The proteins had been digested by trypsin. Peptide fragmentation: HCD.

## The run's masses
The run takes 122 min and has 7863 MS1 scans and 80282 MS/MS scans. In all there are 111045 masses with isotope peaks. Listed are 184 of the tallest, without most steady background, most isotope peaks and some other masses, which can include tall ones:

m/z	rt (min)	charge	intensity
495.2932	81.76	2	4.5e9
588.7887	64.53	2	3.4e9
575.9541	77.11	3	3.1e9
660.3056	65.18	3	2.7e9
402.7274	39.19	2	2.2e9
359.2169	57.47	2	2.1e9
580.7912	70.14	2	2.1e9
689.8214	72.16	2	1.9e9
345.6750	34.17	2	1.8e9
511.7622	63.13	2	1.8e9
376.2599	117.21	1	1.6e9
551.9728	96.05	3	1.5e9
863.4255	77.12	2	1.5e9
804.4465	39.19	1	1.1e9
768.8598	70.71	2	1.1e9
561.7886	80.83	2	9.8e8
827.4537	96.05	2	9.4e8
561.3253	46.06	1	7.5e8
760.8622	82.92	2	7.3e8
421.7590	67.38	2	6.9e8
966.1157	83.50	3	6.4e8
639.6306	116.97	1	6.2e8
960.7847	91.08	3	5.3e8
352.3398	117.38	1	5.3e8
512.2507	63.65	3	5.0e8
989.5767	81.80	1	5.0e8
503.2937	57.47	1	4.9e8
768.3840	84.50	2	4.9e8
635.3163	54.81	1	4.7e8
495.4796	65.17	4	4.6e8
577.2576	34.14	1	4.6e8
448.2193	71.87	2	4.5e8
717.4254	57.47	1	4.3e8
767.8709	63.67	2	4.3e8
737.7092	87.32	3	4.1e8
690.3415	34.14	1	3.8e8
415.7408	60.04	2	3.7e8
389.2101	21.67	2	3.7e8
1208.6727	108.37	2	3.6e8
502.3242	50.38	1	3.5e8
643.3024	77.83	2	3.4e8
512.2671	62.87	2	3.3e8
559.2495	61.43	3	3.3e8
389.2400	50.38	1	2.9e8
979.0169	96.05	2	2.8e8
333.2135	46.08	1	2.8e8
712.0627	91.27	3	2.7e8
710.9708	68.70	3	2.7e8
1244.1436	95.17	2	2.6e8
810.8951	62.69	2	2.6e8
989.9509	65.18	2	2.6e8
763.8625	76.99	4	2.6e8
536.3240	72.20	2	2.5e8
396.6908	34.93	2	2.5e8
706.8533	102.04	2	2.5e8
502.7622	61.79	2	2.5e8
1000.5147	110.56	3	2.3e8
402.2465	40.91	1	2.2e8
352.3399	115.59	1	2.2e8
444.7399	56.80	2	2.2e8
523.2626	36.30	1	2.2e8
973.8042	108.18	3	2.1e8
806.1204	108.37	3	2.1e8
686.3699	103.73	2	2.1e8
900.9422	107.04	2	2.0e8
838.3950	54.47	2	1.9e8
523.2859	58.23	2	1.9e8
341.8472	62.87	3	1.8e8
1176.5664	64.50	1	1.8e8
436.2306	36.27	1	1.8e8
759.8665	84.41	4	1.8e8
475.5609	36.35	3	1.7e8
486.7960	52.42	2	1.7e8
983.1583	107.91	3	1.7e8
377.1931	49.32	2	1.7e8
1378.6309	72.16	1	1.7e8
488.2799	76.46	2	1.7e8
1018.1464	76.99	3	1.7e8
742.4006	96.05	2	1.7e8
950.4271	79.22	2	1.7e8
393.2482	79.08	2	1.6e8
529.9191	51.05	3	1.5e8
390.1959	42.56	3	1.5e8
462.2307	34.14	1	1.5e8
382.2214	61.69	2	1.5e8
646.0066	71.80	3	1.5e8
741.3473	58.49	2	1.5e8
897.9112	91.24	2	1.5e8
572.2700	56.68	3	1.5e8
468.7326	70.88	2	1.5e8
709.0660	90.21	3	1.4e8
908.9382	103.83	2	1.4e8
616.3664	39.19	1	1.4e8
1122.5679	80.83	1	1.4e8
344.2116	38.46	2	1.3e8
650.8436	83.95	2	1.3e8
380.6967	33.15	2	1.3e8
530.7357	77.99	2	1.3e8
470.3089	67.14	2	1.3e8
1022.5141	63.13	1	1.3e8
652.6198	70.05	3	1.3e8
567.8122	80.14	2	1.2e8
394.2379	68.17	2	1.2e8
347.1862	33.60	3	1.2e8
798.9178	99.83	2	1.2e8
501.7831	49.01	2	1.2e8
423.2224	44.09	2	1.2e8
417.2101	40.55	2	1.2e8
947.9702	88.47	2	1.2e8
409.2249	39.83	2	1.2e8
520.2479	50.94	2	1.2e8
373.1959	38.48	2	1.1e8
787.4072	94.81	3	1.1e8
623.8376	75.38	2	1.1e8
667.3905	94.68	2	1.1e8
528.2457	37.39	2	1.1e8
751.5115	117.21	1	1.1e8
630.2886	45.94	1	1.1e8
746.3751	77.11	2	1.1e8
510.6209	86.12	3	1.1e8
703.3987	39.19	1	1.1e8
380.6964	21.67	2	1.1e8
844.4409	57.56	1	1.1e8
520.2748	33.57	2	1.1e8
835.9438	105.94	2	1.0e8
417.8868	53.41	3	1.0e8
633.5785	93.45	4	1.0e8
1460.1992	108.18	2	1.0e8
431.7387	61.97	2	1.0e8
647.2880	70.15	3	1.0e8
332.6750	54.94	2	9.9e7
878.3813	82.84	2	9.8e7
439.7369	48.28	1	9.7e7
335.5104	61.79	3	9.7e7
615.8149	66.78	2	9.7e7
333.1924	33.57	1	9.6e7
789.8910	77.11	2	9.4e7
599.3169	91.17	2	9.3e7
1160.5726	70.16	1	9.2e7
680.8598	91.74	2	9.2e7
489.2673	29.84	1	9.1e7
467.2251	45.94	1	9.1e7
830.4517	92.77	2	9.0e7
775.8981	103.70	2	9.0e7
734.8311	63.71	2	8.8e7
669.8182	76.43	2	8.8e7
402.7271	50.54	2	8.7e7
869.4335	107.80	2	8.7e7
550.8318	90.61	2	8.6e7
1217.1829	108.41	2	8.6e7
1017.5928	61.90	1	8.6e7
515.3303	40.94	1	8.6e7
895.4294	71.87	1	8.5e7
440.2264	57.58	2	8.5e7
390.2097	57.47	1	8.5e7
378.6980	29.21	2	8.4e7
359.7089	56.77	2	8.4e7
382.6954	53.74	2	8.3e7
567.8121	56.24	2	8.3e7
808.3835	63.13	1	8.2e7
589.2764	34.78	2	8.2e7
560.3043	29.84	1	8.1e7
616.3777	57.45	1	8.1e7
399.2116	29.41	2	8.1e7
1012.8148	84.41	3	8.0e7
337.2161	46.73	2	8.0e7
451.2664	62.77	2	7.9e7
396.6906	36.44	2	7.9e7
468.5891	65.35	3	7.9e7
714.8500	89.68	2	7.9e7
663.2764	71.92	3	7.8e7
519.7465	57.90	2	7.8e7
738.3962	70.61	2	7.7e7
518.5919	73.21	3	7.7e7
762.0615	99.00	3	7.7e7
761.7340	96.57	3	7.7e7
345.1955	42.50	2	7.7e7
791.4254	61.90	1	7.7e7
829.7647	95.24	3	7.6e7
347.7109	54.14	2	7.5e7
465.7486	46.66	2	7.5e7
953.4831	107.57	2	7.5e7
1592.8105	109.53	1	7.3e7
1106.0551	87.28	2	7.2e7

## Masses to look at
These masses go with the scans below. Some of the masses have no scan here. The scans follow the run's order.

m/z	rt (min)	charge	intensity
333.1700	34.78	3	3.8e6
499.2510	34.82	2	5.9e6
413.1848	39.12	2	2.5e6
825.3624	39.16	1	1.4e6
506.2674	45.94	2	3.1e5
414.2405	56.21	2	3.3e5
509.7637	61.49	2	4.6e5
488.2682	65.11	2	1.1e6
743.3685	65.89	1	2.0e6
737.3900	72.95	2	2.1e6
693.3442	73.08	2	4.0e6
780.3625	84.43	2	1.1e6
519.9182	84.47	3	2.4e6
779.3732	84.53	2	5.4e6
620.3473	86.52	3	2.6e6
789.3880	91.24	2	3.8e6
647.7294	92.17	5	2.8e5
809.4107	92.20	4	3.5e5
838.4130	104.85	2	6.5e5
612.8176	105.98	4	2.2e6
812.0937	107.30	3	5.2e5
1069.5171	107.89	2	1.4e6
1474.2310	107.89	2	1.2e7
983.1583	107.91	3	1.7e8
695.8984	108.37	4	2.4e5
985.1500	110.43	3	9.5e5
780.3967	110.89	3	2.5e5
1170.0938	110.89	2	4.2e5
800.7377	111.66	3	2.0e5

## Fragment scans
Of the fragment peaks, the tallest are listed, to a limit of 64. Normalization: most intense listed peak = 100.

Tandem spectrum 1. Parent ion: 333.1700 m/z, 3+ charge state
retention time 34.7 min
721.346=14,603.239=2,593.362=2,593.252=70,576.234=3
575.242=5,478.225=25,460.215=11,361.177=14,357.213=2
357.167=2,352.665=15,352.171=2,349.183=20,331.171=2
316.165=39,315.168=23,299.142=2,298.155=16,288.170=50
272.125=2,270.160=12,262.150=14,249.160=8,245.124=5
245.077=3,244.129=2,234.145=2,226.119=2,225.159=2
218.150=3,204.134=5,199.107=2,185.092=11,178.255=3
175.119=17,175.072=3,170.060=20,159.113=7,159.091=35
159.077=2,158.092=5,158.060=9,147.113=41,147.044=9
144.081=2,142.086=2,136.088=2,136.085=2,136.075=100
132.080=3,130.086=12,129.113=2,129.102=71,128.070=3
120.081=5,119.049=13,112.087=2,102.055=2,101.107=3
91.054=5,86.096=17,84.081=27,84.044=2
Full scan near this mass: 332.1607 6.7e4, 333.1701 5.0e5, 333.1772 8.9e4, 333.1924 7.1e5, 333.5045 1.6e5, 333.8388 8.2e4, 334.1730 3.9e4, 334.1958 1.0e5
Fragment annotation:
175.119 y1 +R
262.150 y2 +S
349.183 y3 +S
478.225 y4 +E
593.252 y5 +D
721.346 y6 +K
361.177 y6++
158.092 y1-NH3
245.124 y2-NH3
331.171 y3-H2O
460.215 y4-H2O
575.242 y5-H2O
352.171 y6-H2O++
352.665 y6-NH3++
249.160 a2
175.072 int. SS
244.129 int. KD
245.077 int. DE
357.213 int. IKD
84.044 imm(E-H2O)
84.081 imm(K-NH3)
86.096 imm(L/I)
101.107 imm(K)
102.055 imm(E)
112.087 imm(R-NH3)
129.113 imm(R)
136.075 imm(Y)
Leading candidate: YIKDESSR (0.99)

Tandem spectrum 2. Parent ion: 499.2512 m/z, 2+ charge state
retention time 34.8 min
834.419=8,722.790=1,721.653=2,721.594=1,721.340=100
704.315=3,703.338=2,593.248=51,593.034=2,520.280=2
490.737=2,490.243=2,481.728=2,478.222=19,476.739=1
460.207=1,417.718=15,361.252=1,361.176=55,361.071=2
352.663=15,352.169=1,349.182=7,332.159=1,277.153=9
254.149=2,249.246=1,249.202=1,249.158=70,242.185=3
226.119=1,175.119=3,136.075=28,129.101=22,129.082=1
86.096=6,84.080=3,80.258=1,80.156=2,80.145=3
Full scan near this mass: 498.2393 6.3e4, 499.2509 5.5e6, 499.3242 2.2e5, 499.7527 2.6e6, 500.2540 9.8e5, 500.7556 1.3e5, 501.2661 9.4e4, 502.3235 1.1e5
The same neutral mass as scan 1, in a different charge state and at about the same time. Shared peaks include scan 1's y1, y3, y4, y5, y6 and y6++.
Fragment annotation:
175.119 y1 +R
349.182 y3 +SS
478.222 y4 +E
593.248 y5 +D
721.340 y6 +K
361.176 y6++
834.419 y7 +I
417.718 y7++
277.153 b2 +YI
520.280 b4 +KD
332.159 y3-NH3
460.207 y4-H2O
703.338 y6-H2O
704.315 y6-NH3
352.169 y6-H2O++
352.663 y6-NH3++
249.158 a2
490.243 precursor-H2O++
490.737 precursor-NH3++
242.185 int. IK
84.080 imm(K-NH3)
86.096 imm(L/I)
136.075 imm(Y)
Leading candidate: YIKDESSR (0.99)

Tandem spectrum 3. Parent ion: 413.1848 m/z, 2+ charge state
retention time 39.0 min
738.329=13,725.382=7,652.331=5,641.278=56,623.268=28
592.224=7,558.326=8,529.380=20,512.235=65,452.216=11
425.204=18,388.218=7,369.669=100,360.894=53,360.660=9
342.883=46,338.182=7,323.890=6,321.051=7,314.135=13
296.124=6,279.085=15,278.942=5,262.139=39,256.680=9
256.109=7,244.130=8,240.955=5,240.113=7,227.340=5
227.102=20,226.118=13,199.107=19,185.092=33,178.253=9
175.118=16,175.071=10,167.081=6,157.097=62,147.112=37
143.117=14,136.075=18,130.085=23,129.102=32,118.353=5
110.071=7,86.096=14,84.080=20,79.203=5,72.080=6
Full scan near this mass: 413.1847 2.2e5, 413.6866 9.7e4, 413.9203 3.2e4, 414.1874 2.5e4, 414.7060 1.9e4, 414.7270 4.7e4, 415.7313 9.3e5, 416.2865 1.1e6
Fragment annotation:
147.112 y1 +K
262.139 y2 +D
425.204 y3 +Y
512.235 y4 +S
641.278 y5 +E
738.329 y6 +P
369.669 y6++
185.092 b2 +SP
314.135 b3 +E
129.102 y1-H2O
130.085 y1-NH3
244.130 y2-H2O
623.268 y5-H2O
360.660 y6-H2O++
167.081 b2-H2O
296.124 b3-H2O
157.097 a2
199.107 int. PE-CO
227.102 int. PE
592.224 int. PESYD
84.080 imm(K-NH3)
136.075 imm(Y)
Leading candidate: SPESYDK (0.99)

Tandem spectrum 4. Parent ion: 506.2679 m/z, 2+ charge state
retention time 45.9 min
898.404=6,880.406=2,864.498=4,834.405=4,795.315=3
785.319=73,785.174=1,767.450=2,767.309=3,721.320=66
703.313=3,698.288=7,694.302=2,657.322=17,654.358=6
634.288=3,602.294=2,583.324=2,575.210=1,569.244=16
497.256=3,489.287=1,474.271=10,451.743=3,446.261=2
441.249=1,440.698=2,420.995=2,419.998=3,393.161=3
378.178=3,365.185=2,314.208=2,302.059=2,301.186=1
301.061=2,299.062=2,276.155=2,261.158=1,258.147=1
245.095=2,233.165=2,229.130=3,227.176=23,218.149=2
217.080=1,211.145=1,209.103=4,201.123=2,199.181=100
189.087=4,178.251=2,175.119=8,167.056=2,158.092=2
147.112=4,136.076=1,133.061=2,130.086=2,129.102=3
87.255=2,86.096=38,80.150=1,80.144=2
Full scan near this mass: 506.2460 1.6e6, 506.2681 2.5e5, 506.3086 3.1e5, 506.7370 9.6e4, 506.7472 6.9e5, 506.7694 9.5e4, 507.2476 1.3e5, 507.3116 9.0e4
Fragment annotation:
147.112 y1 +K
276.155 y2 +E
446.261 y4 +GI
583.324 y5 +H
654.358 y6 +A
767.450 y7 +I
864.498 y8 +P
245.095 b2 +M(+15.99)P
129.102 y1-H2O
130.086 y1-NH3
258.147 y2-H2O
474.271 precursor-CH4SO++
497.256 precursor-H2O++
86.096 imm(L/I)
Leading candidate: M(+15.99)PIAHGIEK (0.90)

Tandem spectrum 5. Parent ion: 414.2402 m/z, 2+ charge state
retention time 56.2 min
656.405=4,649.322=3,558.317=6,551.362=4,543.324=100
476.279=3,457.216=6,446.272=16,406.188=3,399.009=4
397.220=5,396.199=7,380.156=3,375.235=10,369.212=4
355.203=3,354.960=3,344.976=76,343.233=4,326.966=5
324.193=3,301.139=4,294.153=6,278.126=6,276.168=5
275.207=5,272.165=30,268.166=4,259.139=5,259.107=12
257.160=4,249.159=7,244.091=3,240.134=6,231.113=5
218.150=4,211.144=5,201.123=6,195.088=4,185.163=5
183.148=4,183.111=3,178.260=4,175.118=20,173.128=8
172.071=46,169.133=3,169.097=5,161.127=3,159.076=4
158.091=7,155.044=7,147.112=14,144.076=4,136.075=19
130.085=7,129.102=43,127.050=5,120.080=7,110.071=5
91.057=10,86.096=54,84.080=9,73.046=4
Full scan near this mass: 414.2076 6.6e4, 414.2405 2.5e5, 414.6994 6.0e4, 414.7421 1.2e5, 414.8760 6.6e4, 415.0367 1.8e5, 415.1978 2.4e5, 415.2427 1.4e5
Fragment annotation:
175.118 y1 +R
276.168 y2 +T
375.235 y3 +V
446.272 y4 +A
543.324 y5 +P
272.165 y5++
656.405 y6 +I
172.071 b2 +GN
158.091 y1-NH3
259.139 y2-NH3
155.044 b2-NH3
144.076 a2
257.160 a3
169.097 int. PA
173.128 int. VT-CO
183.111 int. VT-H2O
183.148 int. IP-CO
201.123 int. VT
211.144 int. IP
268.166 int. PAV
369.212 int. PAVT
86.096 imm(L/I)
Leading candidate: GNIPAVTR (0.99)

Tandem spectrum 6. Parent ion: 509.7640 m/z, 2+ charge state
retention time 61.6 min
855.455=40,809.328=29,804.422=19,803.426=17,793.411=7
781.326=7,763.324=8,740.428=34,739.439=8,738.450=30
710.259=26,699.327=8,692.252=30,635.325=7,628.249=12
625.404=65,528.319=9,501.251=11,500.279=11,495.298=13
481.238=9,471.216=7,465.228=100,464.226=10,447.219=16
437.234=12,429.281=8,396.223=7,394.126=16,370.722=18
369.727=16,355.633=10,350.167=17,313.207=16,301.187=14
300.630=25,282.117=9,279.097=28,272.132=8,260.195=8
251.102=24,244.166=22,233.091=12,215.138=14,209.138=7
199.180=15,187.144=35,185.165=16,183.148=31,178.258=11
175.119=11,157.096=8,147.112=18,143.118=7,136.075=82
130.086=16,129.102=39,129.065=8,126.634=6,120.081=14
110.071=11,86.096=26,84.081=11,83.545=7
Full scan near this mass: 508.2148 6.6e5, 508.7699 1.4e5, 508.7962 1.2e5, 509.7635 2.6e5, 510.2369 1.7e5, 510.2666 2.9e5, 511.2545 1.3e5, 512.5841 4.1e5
Fragment annotation:
147.112 y1 +K
244.166 y2 +P
301.187 y3 +G
429.281 y4 +K
625.404 y6 +PV
313.207 y6++
740.428 y7 +D
370.722 y7++
855.455 y8 +D
279.097 b2 +YD
394.126 b3 +D
129.102 y1-H2O
130.086 y1-NH3
251.102 a2
501.251 precursor-NH3++
84.081 imm(K-NH3)
136.075 imm(Y)
Leading candidate: YDDPVKGPK (0.99)

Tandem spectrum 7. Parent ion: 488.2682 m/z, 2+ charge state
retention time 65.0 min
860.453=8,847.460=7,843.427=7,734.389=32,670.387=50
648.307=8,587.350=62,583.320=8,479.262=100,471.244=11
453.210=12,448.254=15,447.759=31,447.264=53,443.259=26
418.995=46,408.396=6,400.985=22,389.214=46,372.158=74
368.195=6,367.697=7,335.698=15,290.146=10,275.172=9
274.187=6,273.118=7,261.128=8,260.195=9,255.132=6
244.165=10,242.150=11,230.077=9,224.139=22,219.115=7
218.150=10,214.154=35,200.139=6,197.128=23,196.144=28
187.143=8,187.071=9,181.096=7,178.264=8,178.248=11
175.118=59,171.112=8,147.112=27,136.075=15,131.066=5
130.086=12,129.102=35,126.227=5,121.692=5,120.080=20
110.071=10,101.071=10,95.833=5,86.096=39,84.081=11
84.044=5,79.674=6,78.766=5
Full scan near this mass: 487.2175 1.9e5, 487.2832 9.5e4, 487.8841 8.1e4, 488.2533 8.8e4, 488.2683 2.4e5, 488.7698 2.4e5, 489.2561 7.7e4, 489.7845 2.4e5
Fragment annotation:
175.118 y1 +R
290.146 y2 +D
389.214 y3 +V
587.350 y5 +VV
734.389 y6 +M(+15.99)
367.697 y6++
847.460 y7 +I
242.150 b2 +QI
273.118 y2-NH3
670.387 y6-CH4SO
335.698 y6-CH4SO++
224.139 b2-H2O
372.158 b3-NH3
101.071 a1
214.154 a2
479.262 precursor-H2O++
261.128 int. IM(+15.99)
84.044 imm(Q-NH3)
86.096 imm(L/I)
Leading candidate: QIM(+15.99)VVVDR (0.99)

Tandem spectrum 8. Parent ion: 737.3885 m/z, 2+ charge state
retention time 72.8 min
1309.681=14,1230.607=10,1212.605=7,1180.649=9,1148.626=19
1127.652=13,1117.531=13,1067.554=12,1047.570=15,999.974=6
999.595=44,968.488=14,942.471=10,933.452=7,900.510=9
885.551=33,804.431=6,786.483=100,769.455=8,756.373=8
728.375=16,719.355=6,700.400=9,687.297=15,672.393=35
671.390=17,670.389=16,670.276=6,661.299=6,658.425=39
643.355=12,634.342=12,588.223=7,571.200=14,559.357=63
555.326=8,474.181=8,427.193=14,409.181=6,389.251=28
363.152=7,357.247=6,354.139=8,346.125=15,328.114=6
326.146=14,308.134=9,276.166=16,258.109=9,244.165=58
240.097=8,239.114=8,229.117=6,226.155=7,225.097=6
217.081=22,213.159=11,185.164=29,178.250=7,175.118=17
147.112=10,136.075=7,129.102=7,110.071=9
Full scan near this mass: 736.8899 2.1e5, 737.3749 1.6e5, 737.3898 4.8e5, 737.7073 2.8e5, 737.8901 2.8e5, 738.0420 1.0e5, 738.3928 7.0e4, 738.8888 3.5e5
Fragment annotation:
147.112 y1 +K
244.165 y2 +P
357.247 y3 +L
700.400 y7
900.510 y9 +SI
1047.570 y10 +F
1148.626 y11 +T
643.355 y12++ +H
326.146 b3 +TSH
427.193 b4 +T
661.299 b6 +FS
1117.531 b11
1230.607 b12 +L
129.102 y1-H2O
226.155 y2-H2O
634.342 y12-H2O++
308.134 b3-H2O
409.181 b4-H2O
756.373 b7-H2O
1212.605 b12-H2O
728.375 precursor-H2O++
110.071 imm(H)
Leading candidate: TSHTFSIGSQALPK (0.99)

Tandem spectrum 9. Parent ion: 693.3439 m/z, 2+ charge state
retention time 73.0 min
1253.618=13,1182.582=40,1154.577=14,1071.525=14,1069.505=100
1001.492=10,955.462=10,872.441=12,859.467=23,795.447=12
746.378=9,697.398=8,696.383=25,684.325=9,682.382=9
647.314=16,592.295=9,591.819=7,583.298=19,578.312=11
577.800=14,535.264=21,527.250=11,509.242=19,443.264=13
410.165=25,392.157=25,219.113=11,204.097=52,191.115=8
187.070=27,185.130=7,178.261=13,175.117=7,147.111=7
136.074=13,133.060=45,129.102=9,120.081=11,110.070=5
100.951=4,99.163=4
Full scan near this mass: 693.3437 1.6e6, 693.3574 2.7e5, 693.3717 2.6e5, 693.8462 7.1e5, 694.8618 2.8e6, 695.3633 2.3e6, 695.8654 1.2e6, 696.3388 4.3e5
Fragment annotation:
133.060 y1 +N
204.097 y2 +A
219.113 b2 +FA
583.298 b5 +VQH
696.383 b6 +I
955.462 b9 +SGD
1069.505 b11 +GG
535.264 b11++
1182.582 b12 +L
1253.618 b13 +A
187.070 y2-NH3
191.115 a2
185.130 int. LA
110.070 imm(H)
120.081 imm(F)
Leading candidate: FAVQHISGDGGLAN (0.99)

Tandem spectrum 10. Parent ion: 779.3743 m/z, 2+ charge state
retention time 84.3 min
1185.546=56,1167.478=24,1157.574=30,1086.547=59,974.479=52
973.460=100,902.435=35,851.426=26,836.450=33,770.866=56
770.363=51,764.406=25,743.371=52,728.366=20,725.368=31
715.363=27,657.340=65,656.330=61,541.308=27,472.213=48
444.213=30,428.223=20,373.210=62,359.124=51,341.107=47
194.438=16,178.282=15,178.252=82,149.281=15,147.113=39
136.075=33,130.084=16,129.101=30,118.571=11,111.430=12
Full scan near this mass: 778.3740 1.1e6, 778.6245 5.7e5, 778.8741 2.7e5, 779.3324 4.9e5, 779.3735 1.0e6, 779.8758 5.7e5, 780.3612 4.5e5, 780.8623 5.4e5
Fragment annotation: nothing assigned
Leading candidate: no peptide assigned

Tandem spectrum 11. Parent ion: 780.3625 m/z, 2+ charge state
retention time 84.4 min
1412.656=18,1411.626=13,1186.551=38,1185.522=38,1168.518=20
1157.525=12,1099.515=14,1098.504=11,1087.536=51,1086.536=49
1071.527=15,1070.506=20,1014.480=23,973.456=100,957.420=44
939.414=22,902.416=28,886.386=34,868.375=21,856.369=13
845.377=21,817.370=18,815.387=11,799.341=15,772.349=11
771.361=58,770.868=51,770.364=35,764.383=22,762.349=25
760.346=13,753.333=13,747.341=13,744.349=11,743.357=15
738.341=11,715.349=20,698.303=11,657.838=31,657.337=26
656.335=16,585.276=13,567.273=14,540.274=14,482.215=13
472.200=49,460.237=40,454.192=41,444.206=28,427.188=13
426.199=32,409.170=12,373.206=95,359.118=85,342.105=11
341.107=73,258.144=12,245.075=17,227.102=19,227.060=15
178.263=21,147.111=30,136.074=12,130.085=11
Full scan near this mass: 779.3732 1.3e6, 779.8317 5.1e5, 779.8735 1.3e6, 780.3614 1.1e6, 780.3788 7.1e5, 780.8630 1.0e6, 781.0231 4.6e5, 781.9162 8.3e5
Fragment annotation: nothing assigned
Leading candidate: no confident match

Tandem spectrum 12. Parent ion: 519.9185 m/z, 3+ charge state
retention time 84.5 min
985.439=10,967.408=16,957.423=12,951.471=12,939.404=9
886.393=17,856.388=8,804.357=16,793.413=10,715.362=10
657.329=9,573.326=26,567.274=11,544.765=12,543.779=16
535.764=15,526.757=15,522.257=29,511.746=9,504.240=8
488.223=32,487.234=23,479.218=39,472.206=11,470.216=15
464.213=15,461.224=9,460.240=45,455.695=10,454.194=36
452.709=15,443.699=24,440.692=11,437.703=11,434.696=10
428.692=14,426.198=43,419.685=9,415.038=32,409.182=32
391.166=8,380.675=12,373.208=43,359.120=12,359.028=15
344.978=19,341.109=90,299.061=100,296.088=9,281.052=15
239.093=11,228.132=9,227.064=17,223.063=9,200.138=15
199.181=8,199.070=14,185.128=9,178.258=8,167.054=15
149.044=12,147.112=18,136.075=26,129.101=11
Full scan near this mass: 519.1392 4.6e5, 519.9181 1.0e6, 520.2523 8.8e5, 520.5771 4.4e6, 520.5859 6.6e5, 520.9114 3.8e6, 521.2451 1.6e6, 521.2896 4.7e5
Fragment annotation: nothing assigned
Leading candidate: no peptide assigned

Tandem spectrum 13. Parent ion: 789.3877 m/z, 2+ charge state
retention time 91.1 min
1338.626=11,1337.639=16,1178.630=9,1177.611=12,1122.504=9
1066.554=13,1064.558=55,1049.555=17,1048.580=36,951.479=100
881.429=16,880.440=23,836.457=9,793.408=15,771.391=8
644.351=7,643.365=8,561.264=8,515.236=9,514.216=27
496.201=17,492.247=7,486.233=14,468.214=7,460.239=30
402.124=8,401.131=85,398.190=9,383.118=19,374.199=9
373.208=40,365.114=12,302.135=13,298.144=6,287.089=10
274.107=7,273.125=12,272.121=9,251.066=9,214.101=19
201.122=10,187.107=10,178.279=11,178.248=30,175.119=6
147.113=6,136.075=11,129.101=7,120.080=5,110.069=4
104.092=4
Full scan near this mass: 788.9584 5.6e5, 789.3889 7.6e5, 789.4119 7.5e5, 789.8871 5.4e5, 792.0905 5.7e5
Fragment annotation:
147.113 y1 +K
373.208 y3 +PE
460.239 y4 +S
793.408 y7 +GYL
880.440 y8 +S
951.479 y9 +A
1064.558 y10 +I
287.089 b2 +(+42.01)-ED
401.131 b3 +N
514.216 b4 +L
129.101 y1-H2O
383.118 b3-H2O
496.201 b4-H2O
201.122 int. LS
136.075 imm(Y)
Leading candidate: (+42.01)-EDNLIASGYLSPEK (0.85)

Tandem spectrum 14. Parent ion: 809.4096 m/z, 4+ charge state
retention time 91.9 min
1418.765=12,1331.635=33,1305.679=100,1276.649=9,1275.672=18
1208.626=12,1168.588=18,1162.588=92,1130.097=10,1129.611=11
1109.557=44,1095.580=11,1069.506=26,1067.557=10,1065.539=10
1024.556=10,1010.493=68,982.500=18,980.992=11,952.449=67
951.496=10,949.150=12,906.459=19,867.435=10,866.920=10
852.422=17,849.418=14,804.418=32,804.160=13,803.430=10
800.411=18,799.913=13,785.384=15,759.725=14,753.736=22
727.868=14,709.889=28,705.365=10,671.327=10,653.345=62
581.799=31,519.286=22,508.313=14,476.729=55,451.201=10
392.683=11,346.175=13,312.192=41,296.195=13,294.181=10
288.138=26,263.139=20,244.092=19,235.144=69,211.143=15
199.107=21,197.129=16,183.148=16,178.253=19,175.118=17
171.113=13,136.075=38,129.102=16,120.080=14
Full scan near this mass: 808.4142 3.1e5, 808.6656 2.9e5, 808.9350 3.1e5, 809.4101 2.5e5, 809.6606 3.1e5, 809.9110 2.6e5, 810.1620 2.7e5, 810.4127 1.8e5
Fragment annotation:
175.118 y1 +R
392.683 y6++
952.449 y8 +PA
476.729 y8++
1065.539 y9 +L
1162.588 y10 +P
581.799 y10++
1275.672 y11 +L
1129.611 y20++
263.139 b2 +YV
866.920 b15++
982.500 b26+++
235.144 a2
136.075 imm(Y)
Leading candidate: YVDQLNEDPHTHGIIVQLPLPAHLDEDR (0.90)

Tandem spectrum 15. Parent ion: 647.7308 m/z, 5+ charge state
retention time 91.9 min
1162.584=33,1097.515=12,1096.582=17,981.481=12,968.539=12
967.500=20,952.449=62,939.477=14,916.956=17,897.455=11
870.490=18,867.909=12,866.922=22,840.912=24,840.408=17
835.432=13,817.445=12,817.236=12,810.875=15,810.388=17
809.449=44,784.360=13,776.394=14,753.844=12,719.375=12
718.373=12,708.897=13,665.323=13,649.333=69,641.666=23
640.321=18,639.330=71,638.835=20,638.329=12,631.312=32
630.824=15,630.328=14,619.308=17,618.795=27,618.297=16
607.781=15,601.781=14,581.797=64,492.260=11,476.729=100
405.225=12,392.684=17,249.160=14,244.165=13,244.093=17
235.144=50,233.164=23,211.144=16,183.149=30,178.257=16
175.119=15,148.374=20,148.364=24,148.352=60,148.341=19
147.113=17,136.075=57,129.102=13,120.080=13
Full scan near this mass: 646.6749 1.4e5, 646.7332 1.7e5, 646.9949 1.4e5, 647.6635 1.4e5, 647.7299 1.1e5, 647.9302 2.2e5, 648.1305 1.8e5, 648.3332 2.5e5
The same neutral mass as scan 14, at another charge and at about the same time. Shared peaks include scan 14's b15++, y1, y6++, y8, y8++, y10 and y10++.
Fragment annotation:
175.119 y1 +R
784.360 y6
392.684 y6++
952.449 y8 +PA
476.729 y8++
1162.584 y10 +PL
581.797 y10++
619.308 b5
753.844 b13++
810.388 b14++ +I
866.922 b15++ +I
939.477 b25+++
235.144 a2
136.075 imm(Y)
Leading candidate: YVDQLNEDPHTHGIIVQLPLPAHLDEDR (0.90)

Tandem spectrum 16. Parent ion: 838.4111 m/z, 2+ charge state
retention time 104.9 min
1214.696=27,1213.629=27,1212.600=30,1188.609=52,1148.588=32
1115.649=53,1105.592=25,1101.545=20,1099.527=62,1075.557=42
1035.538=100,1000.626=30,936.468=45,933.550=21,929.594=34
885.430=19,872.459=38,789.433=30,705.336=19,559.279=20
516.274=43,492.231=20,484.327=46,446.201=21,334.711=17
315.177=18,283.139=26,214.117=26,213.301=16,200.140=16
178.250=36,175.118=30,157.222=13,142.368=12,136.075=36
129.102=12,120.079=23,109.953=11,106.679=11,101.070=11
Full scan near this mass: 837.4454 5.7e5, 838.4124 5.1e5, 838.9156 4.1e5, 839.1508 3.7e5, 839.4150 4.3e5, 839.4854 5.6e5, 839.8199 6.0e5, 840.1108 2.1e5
Fragment annotation:
175.118 y1 +R
492.231 y4 +MAD
789.433 y7 +ALI
936.468 y8 +M(+15.99)
1099.527 y9 +Y
1212.600 y10 +I
214.117 b2 +VN
283.139 b3-H2O
446.201 b4-H2O
559.279 b5-H2O
136.075 imm(Y)
Leading candidate: VNSYIYM(+15.99)ALIMADR (0.98)

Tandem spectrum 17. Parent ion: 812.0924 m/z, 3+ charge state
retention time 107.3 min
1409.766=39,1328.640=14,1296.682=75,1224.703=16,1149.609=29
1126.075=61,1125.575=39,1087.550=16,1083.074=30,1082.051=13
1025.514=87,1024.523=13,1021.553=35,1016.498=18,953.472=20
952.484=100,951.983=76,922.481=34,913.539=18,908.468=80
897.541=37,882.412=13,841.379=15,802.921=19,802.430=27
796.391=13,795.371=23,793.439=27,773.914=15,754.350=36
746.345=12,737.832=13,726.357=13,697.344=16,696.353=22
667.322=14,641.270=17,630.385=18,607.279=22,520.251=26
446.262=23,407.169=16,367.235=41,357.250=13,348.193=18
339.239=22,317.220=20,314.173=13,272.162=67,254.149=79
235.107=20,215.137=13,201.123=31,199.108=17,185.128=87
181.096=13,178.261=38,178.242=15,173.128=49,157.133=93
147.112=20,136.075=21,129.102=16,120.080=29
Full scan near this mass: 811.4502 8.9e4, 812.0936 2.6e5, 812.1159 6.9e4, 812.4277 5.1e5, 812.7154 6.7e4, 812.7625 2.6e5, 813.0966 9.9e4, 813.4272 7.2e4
Fragment annotation:
147.112 y1 +K
317.220 y3 +AV
446.262 y4 +E
630.385 y6 +AL
793.439 y7 +Y
922.481 y8 +E
1021.553 y9 +V
1149.609 y10 +Q
1296.682 y11 +F
1409.766 y12 +I
773.914 y13++ +H
802.430 y14++ +G
908.468 y16++ +PD
951.983 y17++ +S
1082.051 y19++ +IF
1125.575 y20++ +S
185.128 b2 +AL
272.162 b3 +S
1025.514 b10
129.102 y1-H2O
1016.498 y18-H2O++
254.149 b3-H2O
367.235 b4-H2O
157.133 a2
173.128 int. LS-CO
201.123 int. LS
235.107 int. FS
314.173 int. ALE
348.193 int. SIF
407.169 int. PDGH
520.251 int. PDGHI
667.322 int. PDGHIF
120.080 imm(F)
136.075 imm(Y)
952.484 y17++ 13C
1126.075 y20++ 13C
Leading candidate: ALSIFSPDGHIFQVEYALEAVK (0.99)

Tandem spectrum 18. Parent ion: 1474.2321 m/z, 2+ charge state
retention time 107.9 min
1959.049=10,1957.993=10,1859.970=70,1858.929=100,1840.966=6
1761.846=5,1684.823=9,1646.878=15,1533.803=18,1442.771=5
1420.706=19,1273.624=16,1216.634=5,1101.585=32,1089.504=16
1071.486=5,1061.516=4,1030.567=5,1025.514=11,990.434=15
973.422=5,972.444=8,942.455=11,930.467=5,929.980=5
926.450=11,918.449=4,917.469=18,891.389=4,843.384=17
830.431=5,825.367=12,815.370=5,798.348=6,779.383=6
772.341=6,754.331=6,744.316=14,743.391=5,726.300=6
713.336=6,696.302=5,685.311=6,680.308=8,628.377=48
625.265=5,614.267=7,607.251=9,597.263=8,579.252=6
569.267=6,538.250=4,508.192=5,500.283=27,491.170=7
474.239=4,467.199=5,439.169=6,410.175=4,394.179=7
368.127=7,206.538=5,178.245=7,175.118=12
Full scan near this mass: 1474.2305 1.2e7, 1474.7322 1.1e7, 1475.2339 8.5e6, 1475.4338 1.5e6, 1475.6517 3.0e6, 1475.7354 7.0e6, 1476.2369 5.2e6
Fragment annotation:
175.118 y1 +R
500.283 y4 +PID
628.377 y5 +K
743.391 y6 +D
830.431 y7 +S
917.469 y8 +S
1030.567 y9 +I
1101.585 y10 +A
1216.634 y11 +D
1273.624 y12 +G
1420.706 y13 +F
1533.803 y14 +L
1646.878 y15 +I
1858.929 y17 +PD
929.980 y17++
1957.993 y18 +V
597.263 b6
744.316 b7 +M(+15.99)
843.384 b8 +V
990.434 b9 +F
1089.504 b10 +V
1840.966 y17-H2O
579.252 b6-H2O
680.308 b7-CH4SO
726.300 b7-H2O
825.367 b8-H2O
972.444 b9-H2O
1025.514 b10-CH4SO
1071.486 b10-H2O
569.267 a6
815.370 a8
1061.516 a10
368.127 int. GYM(+15.99)
394.179 int. M(+15.99)VF
410.175 int. YM(+15.99)V
467.199 int. GYM(+15.99)V
Leading candidate: FASAGYM(+15.99)VFVPDILFGDAISSDKPIDR (0.99)

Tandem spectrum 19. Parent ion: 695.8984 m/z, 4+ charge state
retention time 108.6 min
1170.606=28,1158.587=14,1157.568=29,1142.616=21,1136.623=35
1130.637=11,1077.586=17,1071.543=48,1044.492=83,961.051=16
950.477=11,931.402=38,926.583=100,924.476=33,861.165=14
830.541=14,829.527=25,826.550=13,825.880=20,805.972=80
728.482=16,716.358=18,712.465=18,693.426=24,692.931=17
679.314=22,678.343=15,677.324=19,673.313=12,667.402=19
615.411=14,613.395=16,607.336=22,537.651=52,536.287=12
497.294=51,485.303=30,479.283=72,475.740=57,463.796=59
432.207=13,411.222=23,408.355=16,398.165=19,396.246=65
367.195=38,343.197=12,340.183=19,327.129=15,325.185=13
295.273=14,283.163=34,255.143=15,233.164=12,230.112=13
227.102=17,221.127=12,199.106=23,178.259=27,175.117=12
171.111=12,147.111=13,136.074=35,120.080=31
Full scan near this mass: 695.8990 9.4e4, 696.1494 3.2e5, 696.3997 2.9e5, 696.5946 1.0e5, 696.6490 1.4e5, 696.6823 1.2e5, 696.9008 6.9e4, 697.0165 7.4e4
Fragment annotation:
147.111 y1 +K
485.303 y4 +PQI
613.395 y5 +K
712.465 y6 +V
692.931 y12++
805.972 y14++ +PE
537.651 y14+++
924.476 b9
1071.543 b10 +F
1170.606 b11 +V
1142.616 a11
340.183 int. PEL
411.222 int. PELA
673.313 int. PELAFD
120.080 imm(F)
693.426 y12++ 13C
Leading candidate: NSTGPRPTLFVPELAFDLLVKPQIK (0.90)

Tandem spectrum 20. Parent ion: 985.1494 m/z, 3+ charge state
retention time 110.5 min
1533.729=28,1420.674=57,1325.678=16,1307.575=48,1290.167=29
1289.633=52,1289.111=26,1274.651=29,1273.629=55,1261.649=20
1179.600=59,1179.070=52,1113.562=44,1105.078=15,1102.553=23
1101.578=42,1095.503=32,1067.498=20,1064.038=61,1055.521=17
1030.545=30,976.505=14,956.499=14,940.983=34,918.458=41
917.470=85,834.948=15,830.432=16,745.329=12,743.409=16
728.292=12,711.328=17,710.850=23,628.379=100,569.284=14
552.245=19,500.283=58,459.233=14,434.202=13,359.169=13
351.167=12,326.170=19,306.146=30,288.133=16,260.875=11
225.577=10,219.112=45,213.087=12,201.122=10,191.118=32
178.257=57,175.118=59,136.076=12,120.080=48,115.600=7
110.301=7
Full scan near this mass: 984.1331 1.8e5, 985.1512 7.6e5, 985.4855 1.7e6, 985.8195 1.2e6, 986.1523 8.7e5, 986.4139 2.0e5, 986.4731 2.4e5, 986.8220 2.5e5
Against scan 18, the neutral mass is about 5.98 Da heavier. Recurring here: that scan's y1, y4, y5, y7, y8, y9, y10 and y12.
Fragment annotation:
175.118 y1 +R
500.283 y4 +PID
628.379 y5 +K
743.409 y6 +D
830.432 y7 +S
917.470 y8 +S
459.233 y8++
1030.545 y9 +I
1101.578 y10 +A
1273.629 y12 +GD
710.850 y13++ +F
940.983 y17++
1064.038 y19++ +FV
1113.562 y20++ +V
219.112 b2 +FA
306.146 b3 +S
434.202 b5 +AG
1307.575 b12
1420.674 b13 +I
1533.729 b14 +L
1105.078 y20-NH3++
288.133 b3-H2O
359.169 b4-H2O
1055.521 b10-H2O
191.118 a2
201.122 int. IS
326.170 int. PID
120.080 imm(F)
136.076 imm(Y)
Leading candidate: FASAGYMVFVPDILFGDAISSDKPIDR and a sodium ion in place of a proton (+21.982 Da), position not fixed by the fragments (0.90)

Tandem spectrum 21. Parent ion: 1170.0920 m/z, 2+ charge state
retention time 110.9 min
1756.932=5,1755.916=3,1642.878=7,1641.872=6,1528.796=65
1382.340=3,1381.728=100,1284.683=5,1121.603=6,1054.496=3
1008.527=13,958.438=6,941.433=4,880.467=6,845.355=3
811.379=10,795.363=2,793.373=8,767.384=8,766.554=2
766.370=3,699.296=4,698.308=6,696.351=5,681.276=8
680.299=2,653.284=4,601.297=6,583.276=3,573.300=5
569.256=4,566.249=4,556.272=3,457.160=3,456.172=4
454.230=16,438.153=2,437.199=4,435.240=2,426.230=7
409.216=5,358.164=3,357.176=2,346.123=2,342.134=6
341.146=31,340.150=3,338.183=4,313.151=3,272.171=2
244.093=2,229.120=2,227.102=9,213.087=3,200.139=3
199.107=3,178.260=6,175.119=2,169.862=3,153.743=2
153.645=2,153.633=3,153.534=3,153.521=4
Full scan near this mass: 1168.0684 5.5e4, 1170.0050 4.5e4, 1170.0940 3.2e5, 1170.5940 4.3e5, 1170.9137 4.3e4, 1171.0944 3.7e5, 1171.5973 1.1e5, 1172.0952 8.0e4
Fragment annotation:
175.119 y1 +R
338.183 y2 +Y
409.216 y3 +A
696.351 y5 +C[+71.0371]L
767.384 y6 +A
880.467 y7 +L
1008.527 y8 +Q
1121.603 y9 +I
1284.683 y10 +Y
1381.728 y11 +P
1528.796 y12 +F
1641.872 y13 +I
1755.916 y14 +N
358.164 b3 +ELD
698.308 b6 +PEN
811.379 b7 +I
958.438 b8 +F
340.150 b3-H2O
437.199 b4-H2O
566.249 b5-H2O
680.299 b6-H2O
681.276 b6-NH3
793.373 b7-H2O
941.433 b8-NH3
199.107 int. PE-CO
213.087 int. DP
227.102 int. PE
229.120 int. LD
244.093 int. EN
341.146 int. PEN
357.176 int. ENI
454.230 int. PENI
456.172 int. DPEN
601.297 int. PENIF
1642.878 y13 13C
1756.932 y14 13C
Leading candidate: ELDPENIFPYIQLAC[+71.0371]LAYR (0.90)

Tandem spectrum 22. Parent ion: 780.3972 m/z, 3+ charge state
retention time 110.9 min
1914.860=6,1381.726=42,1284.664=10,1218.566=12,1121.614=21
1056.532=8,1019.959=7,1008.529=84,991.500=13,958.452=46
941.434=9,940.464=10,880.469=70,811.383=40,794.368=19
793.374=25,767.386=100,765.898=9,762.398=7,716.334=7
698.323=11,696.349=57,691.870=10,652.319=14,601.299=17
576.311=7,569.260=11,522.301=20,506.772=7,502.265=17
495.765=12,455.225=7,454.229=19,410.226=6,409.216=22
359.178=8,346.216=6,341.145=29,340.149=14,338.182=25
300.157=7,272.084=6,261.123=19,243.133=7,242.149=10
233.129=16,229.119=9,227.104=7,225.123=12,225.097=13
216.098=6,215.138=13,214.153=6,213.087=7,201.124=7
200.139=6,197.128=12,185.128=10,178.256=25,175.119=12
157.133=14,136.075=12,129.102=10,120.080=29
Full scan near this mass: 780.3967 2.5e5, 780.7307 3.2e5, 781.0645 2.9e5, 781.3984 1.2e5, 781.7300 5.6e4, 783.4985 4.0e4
The same neutral mass as scan 21, at another charge and at about the same time. Recurring here: scan 21's y3, y5, y6, y7, y8, y9, y10 and y11.
Fragment annotation:
175.119 y1 +R
338.182 y2 +Y
409.216 y3 +A
522.301 y4 +L
696.349 y5 +C[+71.0371]
767.386 y6 +A
880.469 y7 +L
1008.529 y8 +Q
1121.614 y9 +I
1284.664 y10 +Y
1381.726 y11 +P
243.133 b2 +EL
811.383 b7
958.452 b8 +F
1218.566 b10 +PY
225.123 b2-H2O
340.149 b3-H2O
793.374 b7-H2O
941.434 b8-NH3
215.138 a2
157.133 int. LA-CO
185.128 int. LA
201.124 int. LD-CO
213.087 int. DP
214.153 int. IQ-CO
227.104 int. PE
229.119 int. LD
233.129 int. PY-CO
242.149 int. IQ
261.123 int. PY
341.145 int. PEN
454.229 int. PENI
502.265 int. PYIQ
601.299 int. PENIF
120.080 imm(F)
136.075 imm(Y)
Leading candidate: ELDPENIFPYIQLAC[+71.0371]LAYR (0.90)

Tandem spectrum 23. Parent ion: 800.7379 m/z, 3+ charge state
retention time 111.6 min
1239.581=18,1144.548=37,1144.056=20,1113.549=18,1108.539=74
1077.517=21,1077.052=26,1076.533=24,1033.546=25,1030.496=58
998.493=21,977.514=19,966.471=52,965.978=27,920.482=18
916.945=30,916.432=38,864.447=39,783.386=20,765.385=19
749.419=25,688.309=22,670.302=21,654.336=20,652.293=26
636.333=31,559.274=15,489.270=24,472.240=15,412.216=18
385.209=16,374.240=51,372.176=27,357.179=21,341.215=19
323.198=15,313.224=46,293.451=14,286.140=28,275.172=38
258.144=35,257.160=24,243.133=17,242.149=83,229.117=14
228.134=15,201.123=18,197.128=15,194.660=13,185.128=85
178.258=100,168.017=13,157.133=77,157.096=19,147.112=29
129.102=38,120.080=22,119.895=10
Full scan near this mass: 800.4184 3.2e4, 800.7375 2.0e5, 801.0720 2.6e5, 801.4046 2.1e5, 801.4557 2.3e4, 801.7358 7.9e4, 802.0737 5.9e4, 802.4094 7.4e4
Fragment annotation:
147.112 y1 +K
275.172 y2 +Q
374.240 y3 +V
489.270 y4 +D
636.333 y5 +F
749.419 y6 +L
864.447 y7 +D
977.514 y8 +L
1239.581 y10 +M(+15.99)D
916.432 y15++
965.978 y16++ +V
1030.496 y17++ +E
1108.539 y19++ +GV
1144.056 y20++ +A
185.128 b2 +LA
242.149 b3 +G
341.215 b4 +V
920.482 b9
1033.546 b10 +I
129.102 y1-H2O
257.160 y2-H2O
258.144 y2-NH3
472.240 y4-NH3
998.493 y17-CH4SO++
1076.533 y19-CH4SO++
157.133 a2
313.224 a4
157.096 int. GV
201.123 int. VE-CO
228.134 int. VQ
229.117 int. VE
286.140 int. GVE
357.179 int. AGVE
385.209 int. GVEV
120.080 imm(F)
966.471 y16++ 13C
1144.548 y20++ 13C
Leading candidate: LAGVEVSELIQM(+15.99)DLDLFDVQK + a sodium ion in place of a proton (+21.982 Da) (site open) (0.90)

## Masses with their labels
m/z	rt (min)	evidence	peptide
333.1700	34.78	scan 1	YIKDESSR
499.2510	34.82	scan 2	YIKDESSR
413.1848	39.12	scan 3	SPESYDK
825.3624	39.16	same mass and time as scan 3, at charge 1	SPESYDK
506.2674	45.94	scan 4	M(+15.99)PIAHGIEK
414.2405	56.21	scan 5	GNIPAVTR
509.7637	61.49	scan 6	YDDPVKGPK
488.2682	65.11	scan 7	QIM(+15.99)VVVDR
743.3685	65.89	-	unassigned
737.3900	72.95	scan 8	TSHTFSIGSQALPK
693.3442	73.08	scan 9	FAVQHISGDGGLAN
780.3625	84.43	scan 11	unassigned
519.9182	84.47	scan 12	unassigned
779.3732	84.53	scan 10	unassigned
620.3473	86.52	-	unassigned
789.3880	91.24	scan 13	(+42.01)-EDNLIASGYLSPEK
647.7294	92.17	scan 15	YVDQLNEDPHTHGIIVQLPLPAHLDEDR
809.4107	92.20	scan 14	YVDQLNEDPHTHGIIVQLPLPAHLDEDR
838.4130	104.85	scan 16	VNSYIYM(+15.99)ALIMADR
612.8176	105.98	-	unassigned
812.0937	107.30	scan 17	ALSIFSPDGHIFQVEYALEAVK
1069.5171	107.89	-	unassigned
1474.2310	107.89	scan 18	FASAGYM(+15.99)VFVPDILFGDAISSDKPIDR
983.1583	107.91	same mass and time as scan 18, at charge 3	FASAGYM(+15.99)VFVPDILFGDAISSDKPIDR
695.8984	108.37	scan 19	NSTGPRPTLFVPELAFDLLVKPQIK
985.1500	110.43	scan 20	FASAGYMVFVPDILFGDAISSDKPIDR + a sodium ion in place of a proton (+21.982 Da) (site open)
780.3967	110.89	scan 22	ELDPENIFPYIQLAC[+71.0371]LAYR
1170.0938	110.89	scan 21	ELDPENIFPYIQLAC[+71.0371]LAYR
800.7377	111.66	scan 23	LAGVEVSELIQM(+15.99)DLDLFDVQK and a sodium ion in place of a proton (+21.982 Da), position not fixed by the fragments